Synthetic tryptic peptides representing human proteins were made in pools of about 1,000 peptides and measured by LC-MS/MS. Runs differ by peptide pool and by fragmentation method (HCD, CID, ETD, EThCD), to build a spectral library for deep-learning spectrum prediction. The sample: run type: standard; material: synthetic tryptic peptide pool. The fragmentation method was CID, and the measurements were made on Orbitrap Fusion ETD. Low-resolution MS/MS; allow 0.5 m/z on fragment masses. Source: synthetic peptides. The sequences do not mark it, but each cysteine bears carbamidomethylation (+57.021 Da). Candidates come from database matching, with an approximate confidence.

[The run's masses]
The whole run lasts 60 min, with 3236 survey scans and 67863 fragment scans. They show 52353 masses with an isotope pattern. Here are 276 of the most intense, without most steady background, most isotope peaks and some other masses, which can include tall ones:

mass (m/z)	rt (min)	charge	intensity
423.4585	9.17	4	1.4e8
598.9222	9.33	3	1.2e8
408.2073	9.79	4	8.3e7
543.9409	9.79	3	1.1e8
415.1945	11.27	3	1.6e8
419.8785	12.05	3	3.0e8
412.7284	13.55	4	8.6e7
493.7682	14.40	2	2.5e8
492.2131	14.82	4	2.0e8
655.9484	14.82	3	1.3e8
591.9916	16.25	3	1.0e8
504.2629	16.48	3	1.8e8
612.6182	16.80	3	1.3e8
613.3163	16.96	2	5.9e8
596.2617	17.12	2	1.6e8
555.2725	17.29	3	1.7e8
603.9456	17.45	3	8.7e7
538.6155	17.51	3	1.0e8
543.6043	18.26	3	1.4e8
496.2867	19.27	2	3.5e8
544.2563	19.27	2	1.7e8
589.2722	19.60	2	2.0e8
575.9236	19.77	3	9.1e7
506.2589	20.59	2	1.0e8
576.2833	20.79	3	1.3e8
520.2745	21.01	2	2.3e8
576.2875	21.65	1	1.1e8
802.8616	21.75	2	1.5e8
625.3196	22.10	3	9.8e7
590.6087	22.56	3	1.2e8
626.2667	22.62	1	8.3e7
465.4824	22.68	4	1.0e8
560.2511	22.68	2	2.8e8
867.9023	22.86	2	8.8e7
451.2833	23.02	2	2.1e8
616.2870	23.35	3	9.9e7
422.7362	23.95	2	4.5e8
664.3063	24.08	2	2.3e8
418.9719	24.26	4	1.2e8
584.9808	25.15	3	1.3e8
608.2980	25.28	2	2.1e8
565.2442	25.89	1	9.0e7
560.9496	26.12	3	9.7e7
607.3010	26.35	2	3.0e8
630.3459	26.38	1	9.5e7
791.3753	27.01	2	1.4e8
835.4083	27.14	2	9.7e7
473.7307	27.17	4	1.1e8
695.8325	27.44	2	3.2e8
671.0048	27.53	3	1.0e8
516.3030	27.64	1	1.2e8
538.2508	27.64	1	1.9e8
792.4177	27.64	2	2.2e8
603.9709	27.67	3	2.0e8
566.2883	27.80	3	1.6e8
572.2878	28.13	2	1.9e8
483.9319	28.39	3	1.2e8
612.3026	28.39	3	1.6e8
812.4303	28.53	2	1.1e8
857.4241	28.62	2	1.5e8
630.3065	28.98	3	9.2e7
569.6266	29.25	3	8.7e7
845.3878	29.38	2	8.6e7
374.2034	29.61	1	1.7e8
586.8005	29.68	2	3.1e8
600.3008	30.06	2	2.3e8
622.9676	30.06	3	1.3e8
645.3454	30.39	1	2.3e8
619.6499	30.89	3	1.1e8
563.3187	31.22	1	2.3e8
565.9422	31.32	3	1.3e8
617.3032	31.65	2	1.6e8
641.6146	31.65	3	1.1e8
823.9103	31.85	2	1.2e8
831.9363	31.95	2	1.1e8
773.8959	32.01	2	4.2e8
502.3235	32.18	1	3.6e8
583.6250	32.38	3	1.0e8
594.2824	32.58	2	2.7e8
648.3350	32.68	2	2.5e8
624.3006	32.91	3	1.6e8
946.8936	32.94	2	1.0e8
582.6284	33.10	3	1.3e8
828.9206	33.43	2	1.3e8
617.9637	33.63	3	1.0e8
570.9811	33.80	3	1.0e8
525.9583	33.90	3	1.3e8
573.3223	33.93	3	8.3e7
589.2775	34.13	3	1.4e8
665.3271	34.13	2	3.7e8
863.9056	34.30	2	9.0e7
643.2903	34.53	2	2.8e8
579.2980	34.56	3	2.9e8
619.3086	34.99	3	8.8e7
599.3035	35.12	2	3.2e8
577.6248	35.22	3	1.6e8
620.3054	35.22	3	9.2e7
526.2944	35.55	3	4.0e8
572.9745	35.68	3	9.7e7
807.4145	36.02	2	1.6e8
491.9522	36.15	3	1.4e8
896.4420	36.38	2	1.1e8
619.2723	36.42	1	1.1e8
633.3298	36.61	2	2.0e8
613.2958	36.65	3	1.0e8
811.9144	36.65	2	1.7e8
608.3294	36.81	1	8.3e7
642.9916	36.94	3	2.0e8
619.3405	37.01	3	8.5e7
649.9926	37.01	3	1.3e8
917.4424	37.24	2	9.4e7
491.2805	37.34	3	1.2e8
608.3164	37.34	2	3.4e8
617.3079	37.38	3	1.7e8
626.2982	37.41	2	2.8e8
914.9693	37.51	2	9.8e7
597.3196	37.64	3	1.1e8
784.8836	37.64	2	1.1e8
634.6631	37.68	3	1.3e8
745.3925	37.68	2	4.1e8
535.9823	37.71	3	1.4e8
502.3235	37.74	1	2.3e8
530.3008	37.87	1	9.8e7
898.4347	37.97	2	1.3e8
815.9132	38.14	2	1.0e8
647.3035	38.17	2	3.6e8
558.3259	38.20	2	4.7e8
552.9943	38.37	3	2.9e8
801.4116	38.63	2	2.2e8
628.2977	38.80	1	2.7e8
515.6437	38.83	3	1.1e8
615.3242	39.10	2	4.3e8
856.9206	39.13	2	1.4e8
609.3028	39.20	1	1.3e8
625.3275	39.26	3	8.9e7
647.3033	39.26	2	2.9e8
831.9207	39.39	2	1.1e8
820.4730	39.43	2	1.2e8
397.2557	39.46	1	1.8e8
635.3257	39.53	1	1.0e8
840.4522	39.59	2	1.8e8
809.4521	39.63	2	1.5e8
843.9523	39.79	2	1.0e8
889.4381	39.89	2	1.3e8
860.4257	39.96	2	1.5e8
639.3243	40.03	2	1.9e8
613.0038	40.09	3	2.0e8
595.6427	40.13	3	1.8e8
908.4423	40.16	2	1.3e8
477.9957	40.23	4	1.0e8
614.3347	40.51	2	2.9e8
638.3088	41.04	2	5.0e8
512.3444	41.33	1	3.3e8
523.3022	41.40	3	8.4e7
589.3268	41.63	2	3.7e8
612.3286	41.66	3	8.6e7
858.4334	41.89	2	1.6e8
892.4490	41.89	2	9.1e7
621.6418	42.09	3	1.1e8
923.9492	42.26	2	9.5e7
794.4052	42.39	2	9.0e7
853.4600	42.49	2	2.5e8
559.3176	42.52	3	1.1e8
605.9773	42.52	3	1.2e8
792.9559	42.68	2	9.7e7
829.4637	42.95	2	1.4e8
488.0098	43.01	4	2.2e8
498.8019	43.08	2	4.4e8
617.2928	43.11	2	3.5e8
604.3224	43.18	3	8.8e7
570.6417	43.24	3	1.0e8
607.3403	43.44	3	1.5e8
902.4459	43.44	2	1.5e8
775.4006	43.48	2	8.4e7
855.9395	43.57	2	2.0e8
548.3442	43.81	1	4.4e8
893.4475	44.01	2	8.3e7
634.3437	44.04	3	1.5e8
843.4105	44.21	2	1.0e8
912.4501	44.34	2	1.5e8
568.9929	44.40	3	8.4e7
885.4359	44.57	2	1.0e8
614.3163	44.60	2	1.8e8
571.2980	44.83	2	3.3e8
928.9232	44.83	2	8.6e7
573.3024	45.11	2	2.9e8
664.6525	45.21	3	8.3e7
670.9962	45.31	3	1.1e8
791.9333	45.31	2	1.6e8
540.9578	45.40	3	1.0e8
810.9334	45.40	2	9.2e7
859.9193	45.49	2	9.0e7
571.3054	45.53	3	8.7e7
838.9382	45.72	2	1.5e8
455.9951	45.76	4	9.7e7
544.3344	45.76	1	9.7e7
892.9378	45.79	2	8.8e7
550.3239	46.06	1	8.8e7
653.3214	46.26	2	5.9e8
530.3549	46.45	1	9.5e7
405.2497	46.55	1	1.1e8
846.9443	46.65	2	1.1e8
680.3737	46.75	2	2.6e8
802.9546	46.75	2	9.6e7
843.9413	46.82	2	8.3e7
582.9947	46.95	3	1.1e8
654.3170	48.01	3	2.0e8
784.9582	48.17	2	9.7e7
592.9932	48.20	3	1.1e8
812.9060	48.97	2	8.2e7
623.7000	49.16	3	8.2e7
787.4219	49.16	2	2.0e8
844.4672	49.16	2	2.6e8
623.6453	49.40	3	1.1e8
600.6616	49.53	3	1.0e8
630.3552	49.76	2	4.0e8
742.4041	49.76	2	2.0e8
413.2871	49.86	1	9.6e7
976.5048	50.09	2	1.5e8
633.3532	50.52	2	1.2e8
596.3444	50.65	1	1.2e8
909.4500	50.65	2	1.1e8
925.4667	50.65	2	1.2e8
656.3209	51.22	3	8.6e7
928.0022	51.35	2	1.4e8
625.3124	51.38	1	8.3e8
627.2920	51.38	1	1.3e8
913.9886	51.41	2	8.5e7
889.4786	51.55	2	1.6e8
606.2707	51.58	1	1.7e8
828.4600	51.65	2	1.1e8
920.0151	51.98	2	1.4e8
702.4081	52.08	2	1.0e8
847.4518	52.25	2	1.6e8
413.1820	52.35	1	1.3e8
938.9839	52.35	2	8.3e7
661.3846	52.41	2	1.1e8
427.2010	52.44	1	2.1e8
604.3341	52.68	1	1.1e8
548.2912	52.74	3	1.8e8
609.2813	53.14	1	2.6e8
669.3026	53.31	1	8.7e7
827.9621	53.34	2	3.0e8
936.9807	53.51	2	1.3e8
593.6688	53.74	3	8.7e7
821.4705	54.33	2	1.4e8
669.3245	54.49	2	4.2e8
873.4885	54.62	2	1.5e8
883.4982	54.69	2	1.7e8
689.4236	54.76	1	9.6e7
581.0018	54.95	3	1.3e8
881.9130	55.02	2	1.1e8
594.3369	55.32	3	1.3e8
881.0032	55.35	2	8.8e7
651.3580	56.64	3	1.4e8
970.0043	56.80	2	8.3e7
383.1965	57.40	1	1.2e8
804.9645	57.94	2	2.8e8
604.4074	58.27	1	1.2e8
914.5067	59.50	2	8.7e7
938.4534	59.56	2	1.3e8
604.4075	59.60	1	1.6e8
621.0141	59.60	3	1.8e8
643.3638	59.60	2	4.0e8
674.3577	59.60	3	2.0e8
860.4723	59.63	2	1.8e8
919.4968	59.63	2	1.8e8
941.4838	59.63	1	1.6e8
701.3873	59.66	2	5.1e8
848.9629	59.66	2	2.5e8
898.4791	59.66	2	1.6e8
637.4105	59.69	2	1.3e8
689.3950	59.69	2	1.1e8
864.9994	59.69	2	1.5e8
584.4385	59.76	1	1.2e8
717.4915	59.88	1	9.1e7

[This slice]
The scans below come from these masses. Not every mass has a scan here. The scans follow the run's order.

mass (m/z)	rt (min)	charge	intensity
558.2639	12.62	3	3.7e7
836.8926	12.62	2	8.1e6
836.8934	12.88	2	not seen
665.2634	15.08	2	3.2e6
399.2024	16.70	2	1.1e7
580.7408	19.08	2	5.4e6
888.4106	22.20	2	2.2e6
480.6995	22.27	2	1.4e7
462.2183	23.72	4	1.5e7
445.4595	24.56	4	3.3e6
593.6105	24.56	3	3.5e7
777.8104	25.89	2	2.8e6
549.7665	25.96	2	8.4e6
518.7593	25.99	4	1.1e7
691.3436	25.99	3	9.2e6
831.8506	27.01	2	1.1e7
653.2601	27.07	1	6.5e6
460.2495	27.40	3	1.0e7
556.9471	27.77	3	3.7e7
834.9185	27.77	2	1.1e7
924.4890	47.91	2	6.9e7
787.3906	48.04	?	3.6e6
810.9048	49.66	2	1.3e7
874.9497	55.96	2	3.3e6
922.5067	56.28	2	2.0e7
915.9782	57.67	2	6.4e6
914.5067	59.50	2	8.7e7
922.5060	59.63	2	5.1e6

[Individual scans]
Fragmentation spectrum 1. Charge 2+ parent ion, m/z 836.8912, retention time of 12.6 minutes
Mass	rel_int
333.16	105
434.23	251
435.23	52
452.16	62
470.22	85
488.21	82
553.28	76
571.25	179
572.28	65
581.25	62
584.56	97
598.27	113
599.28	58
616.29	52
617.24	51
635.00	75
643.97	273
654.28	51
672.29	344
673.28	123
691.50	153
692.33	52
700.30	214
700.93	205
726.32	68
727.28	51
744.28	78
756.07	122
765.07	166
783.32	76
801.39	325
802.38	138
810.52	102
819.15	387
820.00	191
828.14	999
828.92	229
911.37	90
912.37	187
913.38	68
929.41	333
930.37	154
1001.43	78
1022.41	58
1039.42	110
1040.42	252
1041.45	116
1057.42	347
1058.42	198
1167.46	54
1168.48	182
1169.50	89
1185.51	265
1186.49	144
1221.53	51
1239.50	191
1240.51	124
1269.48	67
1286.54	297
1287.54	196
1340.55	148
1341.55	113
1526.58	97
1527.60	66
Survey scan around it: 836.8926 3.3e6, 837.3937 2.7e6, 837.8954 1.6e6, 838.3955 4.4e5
Possible sequences:
  GSELTQQQETHTGEK, probability 99%
Fragment annotation: 333.16: y3, 434.23: y4, 571.25: y5, 672.29: y6, 801.39: y7, 929.41: y8, 1057.42: y9, 1185.51: y10, 1286.54: y11, 643.97: y11^2, 700.30: y12^2, 765.07: y13^2, 488.21: b5, 616.29: b6, 744.28: b7, 1001.43: b9, 1239.50: b11, 1340.55: b12, 1526.58: b14, 553.28: y5-18, 654.28: y6-18, 783.32: y7-18, 911.37: y8-18, 912.37: y8-17, 1039.42: y9-18, 1040.42: y9-17, 1167.46: y10-18, 1168.48: y10-17, 1269.48: y11-17, 470.22: b5-18, 598.27: b6-18, 726.32: b7-18, 1221.53: b11-18, 828.14: precursor-18^2, 435.23: y4 iso1, 572.28: y5 iso1, 673.28: y6 iso1, 802.38: y7 iso1, 913.38: y8-17 iso1, 930.37: y8 iso1, 1041.45: y9-17 iso1, 1058.42: y9 iso1, 1169.50: y10-17 iso1, 1186.49: y10 iso1, 1240.51: b11 iso1, 1287.54: y11 iso1, 1341.55: b12 iso1, 1527.60: b14 iso1

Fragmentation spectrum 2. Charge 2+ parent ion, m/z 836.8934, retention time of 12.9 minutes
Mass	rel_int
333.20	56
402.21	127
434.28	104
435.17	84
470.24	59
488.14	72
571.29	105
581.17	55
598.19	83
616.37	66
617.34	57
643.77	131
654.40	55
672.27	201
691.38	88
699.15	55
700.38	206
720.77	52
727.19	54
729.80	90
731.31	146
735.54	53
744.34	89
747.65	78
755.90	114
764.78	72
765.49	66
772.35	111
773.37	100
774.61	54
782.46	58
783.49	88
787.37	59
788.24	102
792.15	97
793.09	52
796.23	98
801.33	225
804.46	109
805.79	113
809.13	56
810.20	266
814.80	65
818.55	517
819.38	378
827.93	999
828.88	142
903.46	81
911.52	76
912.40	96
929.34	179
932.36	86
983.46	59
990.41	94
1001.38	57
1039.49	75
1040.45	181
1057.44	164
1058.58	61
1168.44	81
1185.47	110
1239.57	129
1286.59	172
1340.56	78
The same precursor as scan 1 and at about the same time. The peaks in common include scan 1's y7, y8, y9, y10, y11, y11^2, y12^2 and y13^2.
Possible sequences:
  GSELTQQQETHTGEK, probability 99%
Fragment annotation: 333.20: y3, 434.28: y4, 571.29: y5, 672.27: y6, 801.33: y7, 929.34: y8, 1057.44: y9, 1185.47: y10, 1286.59: y11, 643.77: y11^2, 700.38: y12^2, 764.78: y13^2, 488.14: b5, 616.37: b6, 744.34: b7, 1001.38: b9, 1239.57: b11, 1340.56: b12, 654.40: y6-18, 911.52: y8-18, 912.40: y8-17, 1039.49: y9-18, 1040.45: y9-17, 470.24: b5-18, 598.19: b6-18, 727.19: b7-17, 983.46: b9-18, 827.93: precursor-18^2, 1058.58: y9 iso1

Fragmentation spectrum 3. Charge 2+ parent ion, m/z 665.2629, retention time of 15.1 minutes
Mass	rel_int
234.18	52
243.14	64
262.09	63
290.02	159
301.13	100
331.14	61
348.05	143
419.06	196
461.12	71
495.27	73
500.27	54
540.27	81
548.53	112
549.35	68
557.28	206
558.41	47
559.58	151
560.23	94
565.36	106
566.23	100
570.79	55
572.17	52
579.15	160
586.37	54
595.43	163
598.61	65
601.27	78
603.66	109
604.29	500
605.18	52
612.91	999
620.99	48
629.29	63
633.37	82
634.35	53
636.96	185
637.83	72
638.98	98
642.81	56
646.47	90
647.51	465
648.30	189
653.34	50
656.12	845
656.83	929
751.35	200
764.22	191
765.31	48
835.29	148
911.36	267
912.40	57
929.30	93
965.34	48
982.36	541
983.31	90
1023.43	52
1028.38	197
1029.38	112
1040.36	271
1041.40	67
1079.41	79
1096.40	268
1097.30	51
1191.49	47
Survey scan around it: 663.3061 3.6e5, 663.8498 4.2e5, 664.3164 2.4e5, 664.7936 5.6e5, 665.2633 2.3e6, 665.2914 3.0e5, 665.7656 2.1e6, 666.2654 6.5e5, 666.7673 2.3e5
Possible sequences:
  CEECGKAFNQS, probability 99%
Fragment annotation: 234.18: y2, 348.05: y3, 495.27: y4, 566.23: y5, 751.35: y7, 911.36: y8, 1040.36: y9, 290.02: b2, 419.06: b3, 579.15: b4, 764.22: b6, 835.29: b7, 982.36: b8, 1096.40: b9, 612.91: b10^2, 331.14: y3-17, 1023.43: y9-17, 965.34: b8-17, 1079.41: b9-17, 262.09: a2, 656.12: precursor-18^2, 765.31: b6 iso1, 912.40: y8 iso1, 983.31: b8 iso1, 1041.40: y9 iso1, 1097.30: b9 iso1

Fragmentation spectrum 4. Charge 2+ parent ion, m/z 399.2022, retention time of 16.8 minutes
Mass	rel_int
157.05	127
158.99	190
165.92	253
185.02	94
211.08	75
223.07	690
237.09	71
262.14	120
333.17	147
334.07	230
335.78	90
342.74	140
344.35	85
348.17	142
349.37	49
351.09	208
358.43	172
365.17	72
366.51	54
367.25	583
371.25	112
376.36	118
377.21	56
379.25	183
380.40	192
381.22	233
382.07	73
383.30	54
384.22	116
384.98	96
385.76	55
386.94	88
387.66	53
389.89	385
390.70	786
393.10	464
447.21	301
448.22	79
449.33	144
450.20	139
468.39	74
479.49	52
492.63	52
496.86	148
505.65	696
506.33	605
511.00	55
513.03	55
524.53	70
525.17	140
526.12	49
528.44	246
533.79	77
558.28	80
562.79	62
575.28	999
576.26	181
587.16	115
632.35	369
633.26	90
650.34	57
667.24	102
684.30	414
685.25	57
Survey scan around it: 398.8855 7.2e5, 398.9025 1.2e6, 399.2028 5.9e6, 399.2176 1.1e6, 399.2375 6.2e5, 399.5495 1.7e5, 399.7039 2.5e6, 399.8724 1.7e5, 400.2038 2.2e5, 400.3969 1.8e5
Possible sequences:
  IPHVQGM[Oxidation], probability 99%
Fragment annotation: 165.92: y1, 223.07: y2, 351.09: y3, 450.20: y4, 587.16: y5, 684.30: y6, 342.74: y6^2, 211.08: b2, 348.17: b3, 447.21: b4, 575.28: b5, 632.35: b6, 333.17: y3-18, 334.07: y3-17, 667.24: y6-17, 558.28: b5-17, 389.89: precursor-18^2, 448.22: b4 iso1, 576.26: b5 iso1, 633.26: b6 iso1, 685.25: y6 iso1

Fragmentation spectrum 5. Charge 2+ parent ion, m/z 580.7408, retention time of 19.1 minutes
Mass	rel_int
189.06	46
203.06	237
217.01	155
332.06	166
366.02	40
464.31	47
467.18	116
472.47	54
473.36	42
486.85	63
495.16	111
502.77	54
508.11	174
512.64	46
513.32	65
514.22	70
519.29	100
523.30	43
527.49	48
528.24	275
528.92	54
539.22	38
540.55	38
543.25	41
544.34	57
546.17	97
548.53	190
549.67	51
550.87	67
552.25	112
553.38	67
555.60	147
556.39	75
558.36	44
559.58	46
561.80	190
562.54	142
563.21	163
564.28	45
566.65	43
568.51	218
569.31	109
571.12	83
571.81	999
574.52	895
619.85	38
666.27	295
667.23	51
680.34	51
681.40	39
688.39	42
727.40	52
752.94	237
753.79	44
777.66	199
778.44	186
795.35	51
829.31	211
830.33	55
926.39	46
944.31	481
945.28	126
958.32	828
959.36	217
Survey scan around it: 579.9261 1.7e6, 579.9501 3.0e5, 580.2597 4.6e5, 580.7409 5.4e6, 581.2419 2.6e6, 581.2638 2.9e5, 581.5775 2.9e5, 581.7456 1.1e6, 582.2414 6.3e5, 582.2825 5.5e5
Possible sequences:
  SEDYGKDYPS, probability 99%
Fragment annotation: 203.06: y2, 366.02: y3, 666.27: y6, 829.31: y7, 944.31: y8, 217.01: b2, 332.06: b3, 495.16: b4, 552.25: b5, 680.34: b6, 795.35: b7, 958.32: b8, 926.39: y8-18, 189.06: a2, 467.18: a4, 528.24: b9^2 or y9-18^2, 571.81: precursor-18^2, 667.23: y6 iso1, 830.33: y7 iso1, 945.28: y8 iso1, 959.36: b8 iso1

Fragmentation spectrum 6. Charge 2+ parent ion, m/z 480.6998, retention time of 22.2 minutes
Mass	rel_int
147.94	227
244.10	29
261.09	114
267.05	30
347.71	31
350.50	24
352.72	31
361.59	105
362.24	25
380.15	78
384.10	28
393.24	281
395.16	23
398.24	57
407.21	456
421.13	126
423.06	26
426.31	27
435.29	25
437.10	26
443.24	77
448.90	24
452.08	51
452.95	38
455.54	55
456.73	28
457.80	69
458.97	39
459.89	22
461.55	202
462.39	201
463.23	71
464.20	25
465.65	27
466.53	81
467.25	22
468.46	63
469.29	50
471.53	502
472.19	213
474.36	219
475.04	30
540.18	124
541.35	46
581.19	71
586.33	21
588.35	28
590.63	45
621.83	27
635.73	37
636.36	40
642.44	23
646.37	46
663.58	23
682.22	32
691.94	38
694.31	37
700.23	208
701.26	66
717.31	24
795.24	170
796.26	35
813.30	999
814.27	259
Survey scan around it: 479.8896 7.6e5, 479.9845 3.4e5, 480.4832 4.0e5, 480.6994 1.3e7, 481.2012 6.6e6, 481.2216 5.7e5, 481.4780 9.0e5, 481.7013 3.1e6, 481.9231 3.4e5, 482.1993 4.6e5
Possible sequences:
  EHICCLE, probability 99%
Fragment annotation: 147.94: y1, 261.09: y2, 421.13: y3, 581.19: y4, 694.31: y5, 267.05: b2, 380.15: b3, 540.18: b4, 700.23: b5, 813.30: b6, 682.22: b5-18, 795.24: b6-18, 407.21: b6^2 or y6-18^2, 471.53: precursor-18^2, 541.35: b4 iso1, 701.26: b5 iso1, 796.26: b6-18 iso1, 814.27: b6 iso1

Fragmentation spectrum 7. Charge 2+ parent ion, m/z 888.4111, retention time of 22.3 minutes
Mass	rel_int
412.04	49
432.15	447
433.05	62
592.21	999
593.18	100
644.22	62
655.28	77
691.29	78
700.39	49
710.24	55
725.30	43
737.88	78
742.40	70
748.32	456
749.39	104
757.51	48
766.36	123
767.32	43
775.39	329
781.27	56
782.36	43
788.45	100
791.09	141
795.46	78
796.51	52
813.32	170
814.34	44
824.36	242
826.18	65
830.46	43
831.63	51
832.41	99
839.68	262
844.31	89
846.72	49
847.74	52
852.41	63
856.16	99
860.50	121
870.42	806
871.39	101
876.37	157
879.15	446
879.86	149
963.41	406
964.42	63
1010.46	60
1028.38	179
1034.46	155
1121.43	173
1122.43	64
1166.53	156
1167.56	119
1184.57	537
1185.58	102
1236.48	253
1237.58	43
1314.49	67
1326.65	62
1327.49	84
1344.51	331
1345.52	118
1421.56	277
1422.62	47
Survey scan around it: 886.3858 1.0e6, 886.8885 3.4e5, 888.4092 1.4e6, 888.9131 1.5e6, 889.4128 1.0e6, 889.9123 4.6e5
Possible sequences:
  LLQGQDSASQGVCPCR, probability 99%
Fragment annotation: 432.15: y3, 592.21: y4, 691.29: y5, 748.32: y6, 876.37: y7, 963.41: y8, 1034.46: y9, 1121.43: y10, 1236.48: y11, 1421.56: y13, 775.39: y14^2, 655.28: b6, 742.40: b7, 813.32: b8, 1028.38: b10, 1184.57: b12, 1344.51: b13, 766.36: y14-18^2, 725.30: b7-17, 795.46: b8-18, 1010.46: b10-18, 1166.53: b12-18, 1326.65: b13-18, 1327.49: b13-17, 879.15: precursor-18^2, 433.05: y3 iso1, 593.18: y4 iso1, 749.39: y6 iso1, 796.51: b8-18 iso1, 814.34: b8 iso1, 964.42: y8 iso1, 1122.43: y10 iso1, 1185.58: b12 iso1, 1237.58: y11 iso1, 1345.52: b13 iso1, 1422.62: y13 iso1

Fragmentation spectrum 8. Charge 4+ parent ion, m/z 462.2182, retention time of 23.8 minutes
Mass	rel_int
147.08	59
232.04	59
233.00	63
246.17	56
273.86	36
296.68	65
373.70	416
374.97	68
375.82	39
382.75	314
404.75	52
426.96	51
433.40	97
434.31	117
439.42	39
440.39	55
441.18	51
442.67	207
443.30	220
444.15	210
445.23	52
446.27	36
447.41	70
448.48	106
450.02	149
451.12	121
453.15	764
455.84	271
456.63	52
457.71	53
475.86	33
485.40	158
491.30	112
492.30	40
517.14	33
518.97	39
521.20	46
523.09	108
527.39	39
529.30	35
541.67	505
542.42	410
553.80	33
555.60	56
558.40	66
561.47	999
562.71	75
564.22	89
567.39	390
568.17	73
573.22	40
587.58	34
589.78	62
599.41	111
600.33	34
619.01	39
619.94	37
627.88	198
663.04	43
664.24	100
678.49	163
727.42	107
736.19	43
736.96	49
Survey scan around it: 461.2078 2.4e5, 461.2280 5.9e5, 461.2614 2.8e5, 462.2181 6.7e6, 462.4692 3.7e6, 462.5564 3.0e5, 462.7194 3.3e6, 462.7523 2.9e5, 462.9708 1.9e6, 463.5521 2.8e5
Possible sequences:
  ESHHTGDFRFQEIDK, probability 99%
Fragment annotation: 147.08: y1, 541.67: y8^2, 627.88: y10^2, 678.49: y11^2, 382.75: b7^2, 448.48: b11^3, 567.39: b14^3, 373.70: b7-18^2, 727.42: b12-18^2, 564.22: a5, 491.30: b4 or b12^3

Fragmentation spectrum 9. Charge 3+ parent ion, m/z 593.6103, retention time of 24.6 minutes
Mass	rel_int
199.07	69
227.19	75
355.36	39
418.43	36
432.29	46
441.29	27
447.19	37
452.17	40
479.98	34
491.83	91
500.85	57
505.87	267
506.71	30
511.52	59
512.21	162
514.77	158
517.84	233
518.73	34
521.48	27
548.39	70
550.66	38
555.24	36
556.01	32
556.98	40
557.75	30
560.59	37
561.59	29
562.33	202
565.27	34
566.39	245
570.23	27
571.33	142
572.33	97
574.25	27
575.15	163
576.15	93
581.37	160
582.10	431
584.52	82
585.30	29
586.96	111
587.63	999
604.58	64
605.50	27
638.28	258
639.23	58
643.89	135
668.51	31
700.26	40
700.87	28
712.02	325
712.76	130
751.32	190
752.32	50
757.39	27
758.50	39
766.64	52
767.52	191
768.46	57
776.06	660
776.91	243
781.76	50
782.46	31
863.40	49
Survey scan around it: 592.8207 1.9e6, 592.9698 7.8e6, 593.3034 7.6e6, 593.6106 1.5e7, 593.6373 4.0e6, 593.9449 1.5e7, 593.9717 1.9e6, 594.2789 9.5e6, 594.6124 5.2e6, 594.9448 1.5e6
Possible sequences:
  ESYLHNHFIGEGM[Oxidation]TK, probability 99%
Fragment annotation: 452.17: y4, 581.37: y5, 638.28: y6, 751.32: y7, 575.15: y10^2, 643.89: y11^2, 514.77: b8^2, 571.33: b9^2, 566.39: y10-18^2, 199.07: b2-18, 562.33: b9-18^2, 587.63: precursor-18^3, 639.23: y6 iso1, 752.32: y7 iso1

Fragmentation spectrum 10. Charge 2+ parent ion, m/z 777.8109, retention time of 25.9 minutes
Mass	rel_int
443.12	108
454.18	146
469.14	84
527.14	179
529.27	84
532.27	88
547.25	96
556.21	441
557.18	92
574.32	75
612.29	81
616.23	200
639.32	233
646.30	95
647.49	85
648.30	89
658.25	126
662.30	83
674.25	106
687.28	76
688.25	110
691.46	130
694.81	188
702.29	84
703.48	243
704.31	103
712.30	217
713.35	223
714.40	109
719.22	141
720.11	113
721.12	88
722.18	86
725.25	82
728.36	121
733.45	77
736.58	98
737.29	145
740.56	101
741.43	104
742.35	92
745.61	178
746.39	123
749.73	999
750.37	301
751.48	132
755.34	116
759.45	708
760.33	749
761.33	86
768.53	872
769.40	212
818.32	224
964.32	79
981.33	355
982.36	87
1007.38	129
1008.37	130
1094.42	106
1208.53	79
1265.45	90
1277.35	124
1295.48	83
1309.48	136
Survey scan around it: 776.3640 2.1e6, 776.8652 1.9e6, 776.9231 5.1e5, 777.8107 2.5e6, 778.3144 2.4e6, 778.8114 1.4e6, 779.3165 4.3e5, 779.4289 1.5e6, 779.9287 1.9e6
Possible sequences:
  ECGNLYCHNM[Oxidation]QL, probability 99%
Fragment annotation: 658.25: y5, 818.32: y6, 981.33: y7, 1094.42: y8, 1208.53: y9, 1265.45: y10, 713.35: y11^2, 574.32: b5, 737.29: b6, 1295.48: b10, 964.32: y7-17, 443.12: b4-18, 556.21: b5-18, 719.22: b6-18, 1277.35: b10-18, 768.53: precursor-18^2, 982.36: y7 iso1

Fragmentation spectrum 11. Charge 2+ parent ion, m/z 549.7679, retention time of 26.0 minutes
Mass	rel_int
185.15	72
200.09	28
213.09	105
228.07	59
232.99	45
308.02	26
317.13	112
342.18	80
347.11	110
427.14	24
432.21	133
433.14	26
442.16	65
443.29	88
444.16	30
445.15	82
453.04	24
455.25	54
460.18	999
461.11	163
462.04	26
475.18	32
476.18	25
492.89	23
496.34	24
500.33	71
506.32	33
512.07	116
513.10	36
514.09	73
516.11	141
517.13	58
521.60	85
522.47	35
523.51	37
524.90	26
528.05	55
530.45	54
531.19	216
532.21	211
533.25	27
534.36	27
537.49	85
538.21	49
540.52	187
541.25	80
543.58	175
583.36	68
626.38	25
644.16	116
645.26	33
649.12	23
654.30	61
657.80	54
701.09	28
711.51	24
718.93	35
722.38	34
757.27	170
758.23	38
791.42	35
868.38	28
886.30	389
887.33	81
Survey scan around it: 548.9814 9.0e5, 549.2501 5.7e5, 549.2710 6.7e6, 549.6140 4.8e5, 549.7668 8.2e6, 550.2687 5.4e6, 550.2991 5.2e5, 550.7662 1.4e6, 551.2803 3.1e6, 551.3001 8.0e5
Possible sequences:
  VLELQAHCE, probability 99%
Fragment annotation: 308.02: y2, 445.15: y3, 516.11: y4, 644.16: y5, 757.27: y6, 886.30: y7, 213.09: b2, 342.18: b3, 455.25: b4, 583.36: b5, 654.30: b6, 791.42: b7, 868.38: y7-18, 185.15: a2, 540.52: precursor-18^2, 517.13: y4 iso1, 645.26: y5 iso1, 758.23: y6 iso1, 887.33: y7 iso1

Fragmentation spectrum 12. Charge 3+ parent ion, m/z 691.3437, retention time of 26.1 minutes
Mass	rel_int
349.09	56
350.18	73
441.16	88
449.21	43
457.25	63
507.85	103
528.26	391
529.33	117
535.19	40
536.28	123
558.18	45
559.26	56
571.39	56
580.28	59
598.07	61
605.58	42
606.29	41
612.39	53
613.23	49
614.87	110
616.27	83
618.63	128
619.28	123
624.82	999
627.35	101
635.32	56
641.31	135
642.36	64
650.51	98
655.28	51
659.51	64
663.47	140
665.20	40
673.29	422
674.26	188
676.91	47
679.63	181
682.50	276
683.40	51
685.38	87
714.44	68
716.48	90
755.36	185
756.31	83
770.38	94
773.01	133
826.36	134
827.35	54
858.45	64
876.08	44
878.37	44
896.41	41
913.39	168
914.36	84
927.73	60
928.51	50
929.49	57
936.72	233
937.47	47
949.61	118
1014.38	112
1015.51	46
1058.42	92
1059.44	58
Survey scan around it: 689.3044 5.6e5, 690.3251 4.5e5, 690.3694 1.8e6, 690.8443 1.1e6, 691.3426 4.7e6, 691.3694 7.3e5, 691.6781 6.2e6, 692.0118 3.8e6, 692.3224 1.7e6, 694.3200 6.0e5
Possible sequences:
  AEPRLFSQETSANISHER, probability 99%
Fragment annotation: 441.16: y3, 528.26: y4, 641.31: y5, 755.36: y6, 826.36: y7, 913.39: y8, 1014.38: y9, 507.85: y9^2, 679.63: y12^2, 936.72: y16^2, 624.82: y16^3, 714.44: b6, 929.49: b8, 1058.42: b9, 580.28: b10^2, 659.51: b12^2, 716.48: b13^2, 773.01: b14^2, 949.61: b17^2, 896.41: y8-17, 614.87: b11-18^2, 650.51: b12-18^2, 627.35: y11-18^2 or b17-18^3, 685.38: precursor-18^3, 529.33: y4 iso1, 642.36: y5 iso1, 756.31: y6 iso1, 827.35: y7 iso1, 914.36: y8 iso1, 1015.51: y9 iso1, 1059.44: b9 iso1

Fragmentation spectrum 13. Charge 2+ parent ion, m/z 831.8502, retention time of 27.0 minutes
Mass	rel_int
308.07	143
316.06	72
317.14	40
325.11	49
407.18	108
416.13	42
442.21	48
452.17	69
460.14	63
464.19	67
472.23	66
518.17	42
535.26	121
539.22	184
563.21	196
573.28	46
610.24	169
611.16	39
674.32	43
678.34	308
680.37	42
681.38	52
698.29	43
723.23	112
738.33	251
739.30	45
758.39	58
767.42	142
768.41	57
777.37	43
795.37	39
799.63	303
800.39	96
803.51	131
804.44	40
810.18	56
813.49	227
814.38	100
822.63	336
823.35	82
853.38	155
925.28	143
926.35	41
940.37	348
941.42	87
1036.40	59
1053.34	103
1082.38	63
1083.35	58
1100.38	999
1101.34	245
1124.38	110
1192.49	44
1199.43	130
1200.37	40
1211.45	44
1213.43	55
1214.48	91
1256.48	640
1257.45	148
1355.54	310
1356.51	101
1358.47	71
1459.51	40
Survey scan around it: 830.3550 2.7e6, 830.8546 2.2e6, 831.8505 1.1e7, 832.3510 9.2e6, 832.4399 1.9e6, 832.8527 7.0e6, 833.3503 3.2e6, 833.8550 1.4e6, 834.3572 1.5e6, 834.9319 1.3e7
Possible sequences:
  FCVGVCSDGAASM[Oxidation]TGK, probability 99%
Fragment annotation: 452.17: y4, 539.22: y5, 610.24: y6, 681.38: y7, 738.33: y8, 853.38: y9, 940.37: y10, 1100.38: y11, 1199.43: y12, 1256.48: y13, 1355.54: y14, 678.34: y14^2, 758.39: y15^2, 308.07: b2, 407.18: b3, 464.19: b4, 563.21: b5, 723.23: b6, 810.18: b7, 925.28: b8, 1053.34: b10, 1124.38: b11, 1211.45: b12, 1358.47: b13, 1459.51: b14, 1082.38: y11-18, 535.26: a5, 822.63: precursor-18^2, 611.16: y6 iso1, 739.30: y8 iso1, 926.35: b8 iso1, 941.42: y10 iso1, 1101.34: y11 iso1, 1200.37: y12 iso1, 1257.45: y13 iso1, 1356.51: y14 iso1

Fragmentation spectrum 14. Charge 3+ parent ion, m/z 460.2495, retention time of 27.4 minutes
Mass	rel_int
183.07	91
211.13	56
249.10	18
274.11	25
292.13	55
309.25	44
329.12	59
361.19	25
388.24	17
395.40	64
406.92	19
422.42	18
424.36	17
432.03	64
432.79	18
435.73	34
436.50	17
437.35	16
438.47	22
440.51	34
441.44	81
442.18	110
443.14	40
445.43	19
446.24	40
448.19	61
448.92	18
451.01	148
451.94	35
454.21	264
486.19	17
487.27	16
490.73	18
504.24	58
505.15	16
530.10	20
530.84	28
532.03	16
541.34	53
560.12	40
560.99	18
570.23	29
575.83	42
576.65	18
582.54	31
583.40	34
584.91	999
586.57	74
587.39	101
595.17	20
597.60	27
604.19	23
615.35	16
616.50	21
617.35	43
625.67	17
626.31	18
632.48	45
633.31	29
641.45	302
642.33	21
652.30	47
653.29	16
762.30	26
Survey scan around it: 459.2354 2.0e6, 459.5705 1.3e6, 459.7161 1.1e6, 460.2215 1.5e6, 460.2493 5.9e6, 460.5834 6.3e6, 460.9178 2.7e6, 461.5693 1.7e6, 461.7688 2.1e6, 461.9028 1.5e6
Possible sequences:
  PLSTSFEISRNK, probability 99%
Fragment annotation: 504.24: y4, 617.35: y5, 541.34: y9^2, 584.91: y10^2, 641.45: y11^2, 211.13: b2, 762.30: b7, 183.07: a2, 454.21: precursor-18^3, 505.15: y4 iso1

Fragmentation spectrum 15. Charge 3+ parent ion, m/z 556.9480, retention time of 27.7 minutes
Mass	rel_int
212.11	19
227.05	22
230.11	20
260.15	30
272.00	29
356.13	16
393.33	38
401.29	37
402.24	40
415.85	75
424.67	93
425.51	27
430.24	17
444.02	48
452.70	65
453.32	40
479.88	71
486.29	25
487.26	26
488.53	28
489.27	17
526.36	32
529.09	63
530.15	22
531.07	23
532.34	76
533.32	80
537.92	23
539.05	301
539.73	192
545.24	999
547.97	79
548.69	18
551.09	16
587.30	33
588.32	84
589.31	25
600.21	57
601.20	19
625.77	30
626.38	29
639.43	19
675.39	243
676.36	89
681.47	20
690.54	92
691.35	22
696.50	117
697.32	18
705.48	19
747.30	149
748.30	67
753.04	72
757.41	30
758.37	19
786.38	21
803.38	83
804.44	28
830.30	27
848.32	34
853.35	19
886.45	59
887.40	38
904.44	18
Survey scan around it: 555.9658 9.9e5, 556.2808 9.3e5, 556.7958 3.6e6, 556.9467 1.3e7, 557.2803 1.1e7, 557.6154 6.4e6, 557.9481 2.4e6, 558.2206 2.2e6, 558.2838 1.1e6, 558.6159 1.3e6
Possible sequences:
  ECEKAFTQSTNLIK, probability 99%
Fragment annotation: 260.15: y2, 487.26: y4, 588.32: y5, 675.39: y6, 803.38: y7, 402.24: y7^2, 904.44: y8, 452.70: y8^2, 526.36: y9^2, 625.77: y11^2, 690.54: y12^2, 272.00: b2-18, 600.21: b5-18, 747.30: b6-18, 424.67: b7-18^2, 696.50: b12-18^2, 589.31: y5 iso1, 601.20: b5-18 iso1, 676.36: y6 iso1, 804.44: y7 iso1

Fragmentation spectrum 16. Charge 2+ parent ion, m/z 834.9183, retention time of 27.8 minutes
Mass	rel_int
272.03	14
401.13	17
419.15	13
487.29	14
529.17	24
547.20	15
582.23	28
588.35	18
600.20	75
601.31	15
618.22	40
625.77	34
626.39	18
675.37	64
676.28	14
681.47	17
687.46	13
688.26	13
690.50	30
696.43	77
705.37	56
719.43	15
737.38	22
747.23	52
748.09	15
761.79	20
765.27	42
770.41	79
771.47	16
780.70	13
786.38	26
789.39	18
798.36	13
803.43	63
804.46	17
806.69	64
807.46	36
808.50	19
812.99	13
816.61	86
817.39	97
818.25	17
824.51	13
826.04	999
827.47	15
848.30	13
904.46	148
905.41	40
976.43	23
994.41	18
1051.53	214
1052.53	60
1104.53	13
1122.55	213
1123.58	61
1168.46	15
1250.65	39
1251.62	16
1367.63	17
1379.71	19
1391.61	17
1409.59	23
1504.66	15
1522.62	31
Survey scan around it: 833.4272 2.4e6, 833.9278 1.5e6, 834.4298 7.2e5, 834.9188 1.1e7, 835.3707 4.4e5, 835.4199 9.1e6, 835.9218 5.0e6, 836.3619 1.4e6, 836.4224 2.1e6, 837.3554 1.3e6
Same neutral mass as scan 15, in a different charge state and at about the same time. Recurring here: that scan's y4, y5, y6, y7, y8, y11^2 and y12^2.
Possible sequences:
  ECEKAFTQSTNLIK, probability 99%
Fragment annotation: 487.29: y4, 588.35: y5, 675.37: y6, 803.43: y7, 904.46: y8, 1051.53: y9, 1122.55: y10, 1250.65: y11, 625.77: y11^2, 690.50: y12^2, 770.41: y13^2, 618.22: b5, 765.27: b6, 994.41: b8, 1409.59: b12, 705.37: b12^2, 786.38: y7-17, 529.17: b4-18, 600.20: b5-18, 747.23: b6-18, 976.43: b8-18, 737.38: a6, 826.04: precursor-18^2, 676.28: y6 iso1, 748.09: b6-18 iso1, 804.46: y7 iso1, 905.41: y8 iso1, 1052.53: y9 iso1, 1123.58: y10 iso1, 1251.62: y11 iso1

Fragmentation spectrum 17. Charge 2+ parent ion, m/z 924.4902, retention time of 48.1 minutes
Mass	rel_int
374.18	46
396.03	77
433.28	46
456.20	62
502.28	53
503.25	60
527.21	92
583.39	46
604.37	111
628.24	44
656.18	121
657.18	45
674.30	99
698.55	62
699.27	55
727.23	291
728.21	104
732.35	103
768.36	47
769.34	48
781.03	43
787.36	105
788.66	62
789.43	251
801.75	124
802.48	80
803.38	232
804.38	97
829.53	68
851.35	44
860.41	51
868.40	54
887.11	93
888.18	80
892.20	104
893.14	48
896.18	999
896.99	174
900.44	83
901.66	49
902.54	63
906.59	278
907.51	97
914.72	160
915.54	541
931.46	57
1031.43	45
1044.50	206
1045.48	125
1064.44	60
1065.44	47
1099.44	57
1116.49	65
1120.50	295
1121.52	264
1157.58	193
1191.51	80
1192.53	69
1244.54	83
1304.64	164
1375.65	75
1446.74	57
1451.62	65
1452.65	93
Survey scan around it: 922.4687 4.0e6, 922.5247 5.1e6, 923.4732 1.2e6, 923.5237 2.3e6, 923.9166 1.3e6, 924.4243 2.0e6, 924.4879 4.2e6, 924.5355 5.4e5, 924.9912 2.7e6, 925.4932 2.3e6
Possible sequences:
  QCIAAFLLQAQTENIK, probability 99%
Fragment annotation: 503.25: y4, 604.37: y5, 732.35: y6, 803.38: y7, 931.46: y8, 1044.50: y9, 1157.58: y10, 1304.64: y11, 1375.65: y12, 1446.74: y13, 860.41: y15^2, 804.38: b7, 1116.49: b10, 1244.54: b11, 456.20: b4-17, 527.21: b5-17, 674.30: b6-17, 787.36: b7-17, 900.44: b8-17, 1099.44: b10-17, 915.54: precursor-18^2

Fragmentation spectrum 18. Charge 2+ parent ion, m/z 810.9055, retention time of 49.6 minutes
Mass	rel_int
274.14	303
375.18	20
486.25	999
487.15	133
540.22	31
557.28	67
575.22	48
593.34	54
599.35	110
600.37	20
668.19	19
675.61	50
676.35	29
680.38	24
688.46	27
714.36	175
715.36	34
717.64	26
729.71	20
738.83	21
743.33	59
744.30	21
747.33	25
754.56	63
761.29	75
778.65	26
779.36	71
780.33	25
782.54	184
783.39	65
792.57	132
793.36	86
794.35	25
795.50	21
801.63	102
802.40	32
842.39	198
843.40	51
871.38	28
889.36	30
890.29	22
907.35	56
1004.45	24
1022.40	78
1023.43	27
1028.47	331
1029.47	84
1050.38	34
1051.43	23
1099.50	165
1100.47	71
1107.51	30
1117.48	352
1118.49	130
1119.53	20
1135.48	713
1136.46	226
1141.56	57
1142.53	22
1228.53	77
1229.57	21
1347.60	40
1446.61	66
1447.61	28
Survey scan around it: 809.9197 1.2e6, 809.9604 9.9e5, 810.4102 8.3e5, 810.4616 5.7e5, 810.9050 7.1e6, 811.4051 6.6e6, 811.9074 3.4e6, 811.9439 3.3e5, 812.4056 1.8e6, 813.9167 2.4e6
Possible sequences:
  GSTFSLWQDIPDVR, probability 99%
Fragment annotation: 274.14: y2, 486.25: y4, 599.35: y5, 714.36: y6, 842.39: y7, 1028.47: y8, 1141.56: y9, 1228.53: y10, 688.46: y11^2, 738.83: y12^2, 782.54: y13^2, 593.34: b6, 779.36: b7, 907.35: b8, 1022.40: b9, 1135.48: b10, 1347.60: b12, 1446.61: b13, 375.18: b4-18, 575.22: b6-18, 761.29: b7-18, 889.36: b8-18, 1004.45: b9-18, 1117.48: b10-18, 1107.51: a10, 801.63: precursor-18^2, 487.15: y4 iso1, 600.37: y5 iso1, 715.36: y6 iso1, 780.33: b7 iso1, 843.40: y7 iso1, 1023.43: b9 iso1, 1029.47: y8 iso1, 1136.46: b10 iso1, 1142.53: y9 iso1, 1229.57: y10 iso1, 1447.61: b13 iso1

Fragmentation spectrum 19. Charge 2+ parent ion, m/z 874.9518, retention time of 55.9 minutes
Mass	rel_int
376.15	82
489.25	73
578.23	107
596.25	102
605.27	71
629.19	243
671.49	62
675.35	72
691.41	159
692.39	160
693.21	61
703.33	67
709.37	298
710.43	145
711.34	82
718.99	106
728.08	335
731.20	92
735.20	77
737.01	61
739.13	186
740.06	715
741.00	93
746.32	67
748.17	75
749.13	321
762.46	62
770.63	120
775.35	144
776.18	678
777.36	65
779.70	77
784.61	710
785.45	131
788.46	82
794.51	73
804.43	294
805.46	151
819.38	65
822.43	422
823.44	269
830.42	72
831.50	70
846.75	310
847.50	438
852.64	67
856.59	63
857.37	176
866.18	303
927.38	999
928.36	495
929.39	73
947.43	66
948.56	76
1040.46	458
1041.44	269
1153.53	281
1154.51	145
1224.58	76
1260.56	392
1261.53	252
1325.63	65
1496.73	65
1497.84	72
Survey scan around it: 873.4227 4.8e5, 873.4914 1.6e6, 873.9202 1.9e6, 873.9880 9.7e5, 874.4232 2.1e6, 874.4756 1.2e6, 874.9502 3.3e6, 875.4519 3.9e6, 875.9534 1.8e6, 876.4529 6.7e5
Possible sequences:
  YLFTALLPHDPDLAY, probability 99%
Fragment annotation: 830.42: y7, 927.38: y8, 1040.46: y9, 1153.53: y10, 1224.58: y11, 1325.63: y12, 737.01: y13^2, 596.25: b5, 709.37: b6, 822.43: b7, 1496.73: b13, 749.13: b13^2, 675.35: y6-18, 691.41: b6-18, 804.43: b7-18, 794.51: a7, 578.23: y5 or b5-18, 692.39: b12^2 or b6-17, 784.61: b14^2 or y14-18^2, 866.18: precursor-18^2, 710.43: b6 iso1, 805.46: b7-18 iso1, 823.44: b7 iso1, 928.36: y8 iso1, 1041.44: y9 iso1, 1154.51: y10 iso1, 1497.84: b13 iso1

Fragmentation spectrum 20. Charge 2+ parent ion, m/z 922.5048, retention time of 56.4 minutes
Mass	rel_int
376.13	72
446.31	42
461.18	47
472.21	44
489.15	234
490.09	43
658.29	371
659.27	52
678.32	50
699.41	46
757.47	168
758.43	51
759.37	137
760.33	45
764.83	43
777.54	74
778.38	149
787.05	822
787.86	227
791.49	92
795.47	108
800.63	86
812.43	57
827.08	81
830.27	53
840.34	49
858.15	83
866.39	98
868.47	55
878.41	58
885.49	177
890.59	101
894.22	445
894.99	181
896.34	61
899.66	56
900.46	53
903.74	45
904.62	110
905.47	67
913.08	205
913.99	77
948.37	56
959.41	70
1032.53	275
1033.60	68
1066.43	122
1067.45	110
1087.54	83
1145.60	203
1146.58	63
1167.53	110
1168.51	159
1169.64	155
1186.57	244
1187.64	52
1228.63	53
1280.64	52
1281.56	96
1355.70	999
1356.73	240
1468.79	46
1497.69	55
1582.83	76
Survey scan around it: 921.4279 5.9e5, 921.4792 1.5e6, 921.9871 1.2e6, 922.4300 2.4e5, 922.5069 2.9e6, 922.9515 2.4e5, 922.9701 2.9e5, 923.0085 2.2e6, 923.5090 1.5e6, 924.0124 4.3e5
Possible sequences:
  NM[Oxidation]NLPILFQVPDVLSK, probability 99%
Fragment annotation: 446.31: y4, 658.29: y6, 757.47: y7, 885.49: y8, 1032.53: y9, 1145.60: y10, 1355.70: y12, 678.32: y12^2, 1468.79: y13, 376.13: b3, 489.15: b4, 699.41: b6, 812.43: b7, 959.41: b8, 1087.54: b9, 1186.57: b10, 1497.69: b13, 868.47: y8-17, 472.21: b4-17, 795.47: b7-17, 1168.51: b10-18, 461.18: a4, 490.09: b4 iso1, 659.27: y6 iso1, 758.43: y7 iso1, 1033.60: y9 iso1, 1146.58: y10 iso1, 1187.64: b10 iso1, 1356.73: y12 iso1

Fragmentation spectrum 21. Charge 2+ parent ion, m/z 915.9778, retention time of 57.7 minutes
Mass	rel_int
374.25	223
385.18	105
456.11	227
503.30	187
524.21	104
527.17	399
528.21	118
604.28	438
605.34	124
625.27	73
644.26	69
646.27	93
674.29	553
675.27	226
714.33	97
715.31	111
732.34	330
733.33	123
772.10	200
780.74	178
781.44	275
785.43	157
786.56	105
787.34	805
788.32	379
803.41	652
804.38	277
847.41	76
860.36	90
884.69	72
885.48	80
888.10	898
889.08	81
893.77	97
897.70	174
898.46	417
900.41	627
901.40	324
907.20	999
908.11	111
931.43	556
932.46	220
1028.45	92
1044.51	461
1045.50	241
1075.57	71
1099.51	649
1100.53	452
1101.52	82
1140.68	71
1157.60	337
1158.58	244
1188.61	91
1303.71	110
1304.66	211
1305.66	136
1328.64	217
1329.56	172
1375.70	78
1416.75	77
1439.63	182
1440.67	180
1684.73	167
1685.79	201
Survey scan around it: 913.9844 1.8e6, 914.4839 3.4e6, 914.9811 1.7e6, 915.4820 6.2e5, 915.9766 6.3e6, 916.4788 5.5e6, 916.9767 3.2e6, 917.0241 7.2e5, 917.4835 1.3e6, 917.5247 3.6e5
Relative to scan 17, the neutral mass is about 17.02 Da lighter. The peaks in common include that scan's y6, y7, y8, y9, y10, y11, y12 and y15^2. Moved by the same mass: that scan's b7 to 787.34, b10 to 1099.51.
Possible sequences:
  [Gln->pyro-Glu]-QCIAAFLLQAQTENIK, probability 99%
Fragment annotation: 374.25: y3, 503.30: y4, 604.28: y5, 732.34: y6, 803.41: y7, 931.43: y8, 1044.51: y9, 1157.60: y10, 1304.66: y11, 1375.70: y12, 780.74: y14^2, 860.36: y15^2, 385.18: b3, 456.11: b4, 527.17: b5, 674.29: b6, 787.34: b7, 900.41: b8, 1028.45: b9, 1099.51: b10, 1328.64: b12, 1684.73: b15, 714.33: y6-18, 715.31: y6-17, 785.43: y7-18, 1140.68: y10-17, 1439.63: b13-18, 646.27: a6, 907.20: precursor-18^2, 528.21: b5 iso1, 605.34: y5 iso1, 675.27: b6 iso1, 733.33: y6 iso1, 788.32: b7 iso1, 804.38: y7 iso1, 901.40: b8 iso1, 932.46: y8 iso1, 1045.50: y9 iso1, 1100.53: b10 iso1, 1158.58: y10 iso1, 1305.66: y11 iso1, 1329.56: b12 iso1, 1685.79: b15 iso1

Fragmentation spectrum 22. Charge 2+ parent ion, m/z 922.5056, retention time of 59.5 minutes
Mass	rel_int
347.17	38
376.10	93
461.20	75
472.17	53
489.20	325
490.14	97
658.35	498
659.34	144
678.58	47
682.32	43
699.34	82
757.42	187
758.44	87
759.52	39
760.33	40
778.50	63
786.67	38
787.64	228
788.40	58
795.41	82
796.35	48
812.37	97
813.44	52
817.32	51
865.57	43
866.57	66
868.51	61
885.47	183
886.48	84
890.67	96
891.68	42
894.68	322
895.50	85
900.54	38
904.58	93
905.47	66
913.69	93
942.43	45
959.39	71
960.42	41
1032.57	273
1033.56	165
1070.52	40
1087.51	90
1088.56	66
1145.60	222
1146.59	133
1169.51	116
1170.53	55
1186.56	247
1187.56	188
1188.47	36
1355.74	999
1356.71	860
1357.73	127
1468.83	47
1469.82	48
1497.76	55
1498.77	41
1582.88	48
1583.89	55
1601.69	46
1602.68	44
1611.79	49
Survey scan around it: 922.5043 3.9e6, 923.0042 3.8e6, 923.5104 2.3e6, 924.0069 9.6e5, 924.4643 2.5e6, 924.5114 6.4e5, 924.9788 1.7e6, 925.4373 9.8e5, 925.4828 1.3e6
The same precursor as scan 20, but 3 min later. Recurring here: that scan's y6, y7, y8, y9, y10, y12, y12^2 and y13.
Possible sequences:
  NM[Oxidation]NLPILFQVPDVLSK, probability 99%
Fragment annotation: 347.17: y3, 658.35: y6, 757.42: y7, 885.47: y8, 1032.57: y9, 1145.60: y10, 1355.74: y12, 678.58: y12^2, 1468.83: y13, 865.57: y15^2, 376.10: b3, 489.20: b4, 699.34: b6, 812.37: b7, 959.39: b8, 1087.51: b9, 1186.56: b10, 1497.76: b13, 868.51: y8-17, 472.17: b4-17, 682.32: b6-17, 795.41: b7-17, 942.43: b8-17, 1070.52: b9-17, 1169.51: b10-17, 461.20: a4, 1469.82: a13, 913.69: precursor-18^2, 490.14: b4 iso1, 659.34: y6 iso1, 758.44: y7 iso1, 796.35: b7-17 iso1, 813.44: b7 iso1, 886.48: y8 iso1, 960.42: b8 iso1, 1033.56: y9 iso1, 1088.56: b9 iso1, 1146.59: y10 iso1, 1170.53: b10-17 iso1, 1187.56: b10 iso1, 1356.71: y12 iso1, 1498.77: b13 iso1

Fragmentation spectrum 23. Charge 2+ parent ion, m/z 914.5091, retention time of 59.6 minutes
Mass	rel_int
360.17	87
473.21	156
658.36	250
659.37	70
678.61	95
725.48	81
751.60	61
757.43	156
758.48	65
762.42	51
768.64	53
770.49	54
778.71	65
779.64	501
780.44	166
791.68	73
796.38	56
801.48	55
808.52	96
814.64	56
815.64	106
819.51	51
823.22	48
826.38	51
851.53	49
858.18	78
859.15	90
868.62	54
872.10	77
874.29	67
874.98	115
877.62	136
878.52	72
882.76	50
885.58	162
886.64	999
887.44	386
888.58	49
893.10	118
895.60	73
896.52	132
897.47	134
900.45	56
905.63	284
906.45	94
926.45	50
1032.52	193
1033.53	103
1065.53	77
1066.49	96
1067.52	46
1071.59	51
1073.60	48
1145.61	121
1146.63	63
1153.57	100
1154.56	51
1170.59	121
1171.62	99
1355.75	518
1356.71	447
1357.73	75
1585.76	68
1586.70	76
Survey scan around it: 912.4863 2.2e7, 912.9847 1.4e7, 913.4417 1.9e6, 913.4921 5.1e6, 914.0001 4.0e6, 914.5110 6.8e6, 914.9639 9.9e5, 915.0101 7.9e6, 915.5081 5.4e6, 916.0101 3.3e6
Relative to scan 20, the neutral mass is about 15.99 Da lighter. Shared peaks include that scan's y6, y7, y8, y9, y10, y12 and y12^2. Shifted by that mass: that scan's b3 to 360.17, b4 to 473.21, b7 to 796.38, b9 to 1071.59, b10 to 1170.59.
Possible sequences:
  NMNLPILFQVPDVLSK, probability 99%
Fragment annotation: 658.36: y6, 757.43: y7, 885.58: y8, 1032.52: y9, 1145.61: y10, 1355.75: y12, 678.61: y12^2, 360.17: b3, 473.21: b4, 796.38: b7, 1071.59: b9, 1170.59: b10, 926.45: b8-17, 1153.57: b10-17, 905.63: precursor-18^2, 659.37: y6 iso1, 758.48: y7 iso1, 1033.53: y9 iso1, 1146.63: y10 iso1, 1154.56: b10-17 iso1, 1171.62: b10 iso1, 1356.71: y12 iso1

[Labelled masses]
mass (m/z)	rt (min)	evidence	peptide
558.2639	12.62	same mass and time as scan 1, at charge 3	GSELTQQQETHTGEK
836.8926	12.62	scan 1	GSELTQQQETHTGEK
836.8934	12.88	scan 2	GSELTQQQETHTGEK
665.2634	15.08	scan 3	CEECGKAFNQS
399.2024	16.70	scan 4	IPHVQGM[Oxidation]
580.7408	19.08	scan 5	SEDYGKDYPS
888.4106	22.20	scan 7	LLQGQDSASQGVCPCR
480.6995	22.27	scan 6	EHICCLE
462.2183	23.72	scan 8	ESHHTGDFRFQEIDK
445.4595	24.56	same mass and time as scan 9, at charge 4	ESYLHNHFIGEGM[Oxidation]TK
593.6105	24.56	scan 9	ESYLHNHFIGEGM[Oxidation]TK
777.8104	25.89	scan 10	ECGNLYCHNM[Oxidation]QL
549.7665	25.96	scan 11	VLELQAHCE
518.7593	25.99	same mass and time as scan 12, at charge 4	AEPRLFSQETSANISHER
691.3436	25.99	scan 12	AEPRLFSQETSANISHER
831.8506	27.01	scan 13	FCVGVCSDGAASM[Oxidation]TGK
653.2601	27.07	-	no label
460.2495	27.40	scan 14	PLSTSFEISRNK
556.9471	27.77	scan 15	ECEKAFTQSTNLIK
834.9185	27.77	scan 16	ECEKAFTQSTNLIK
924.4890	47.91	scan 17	QCIAAFLLQAQTENIK
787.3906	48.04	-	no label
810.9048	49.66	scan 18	GSTFSLWQDIPDVR
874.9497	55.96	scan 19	YLFTALLPHDPDLAY
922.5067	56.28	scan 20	NM[Oxidation]NLPILFQVPDVLSK
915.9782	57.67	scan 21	[Gln->pyro-Glu]-QCIAAFLLQAQTENIK
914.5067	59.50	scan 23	NMNLPILFQVPDVLSK
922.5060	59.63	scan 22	NM[Oxidation]NLPILFQVPDVLSK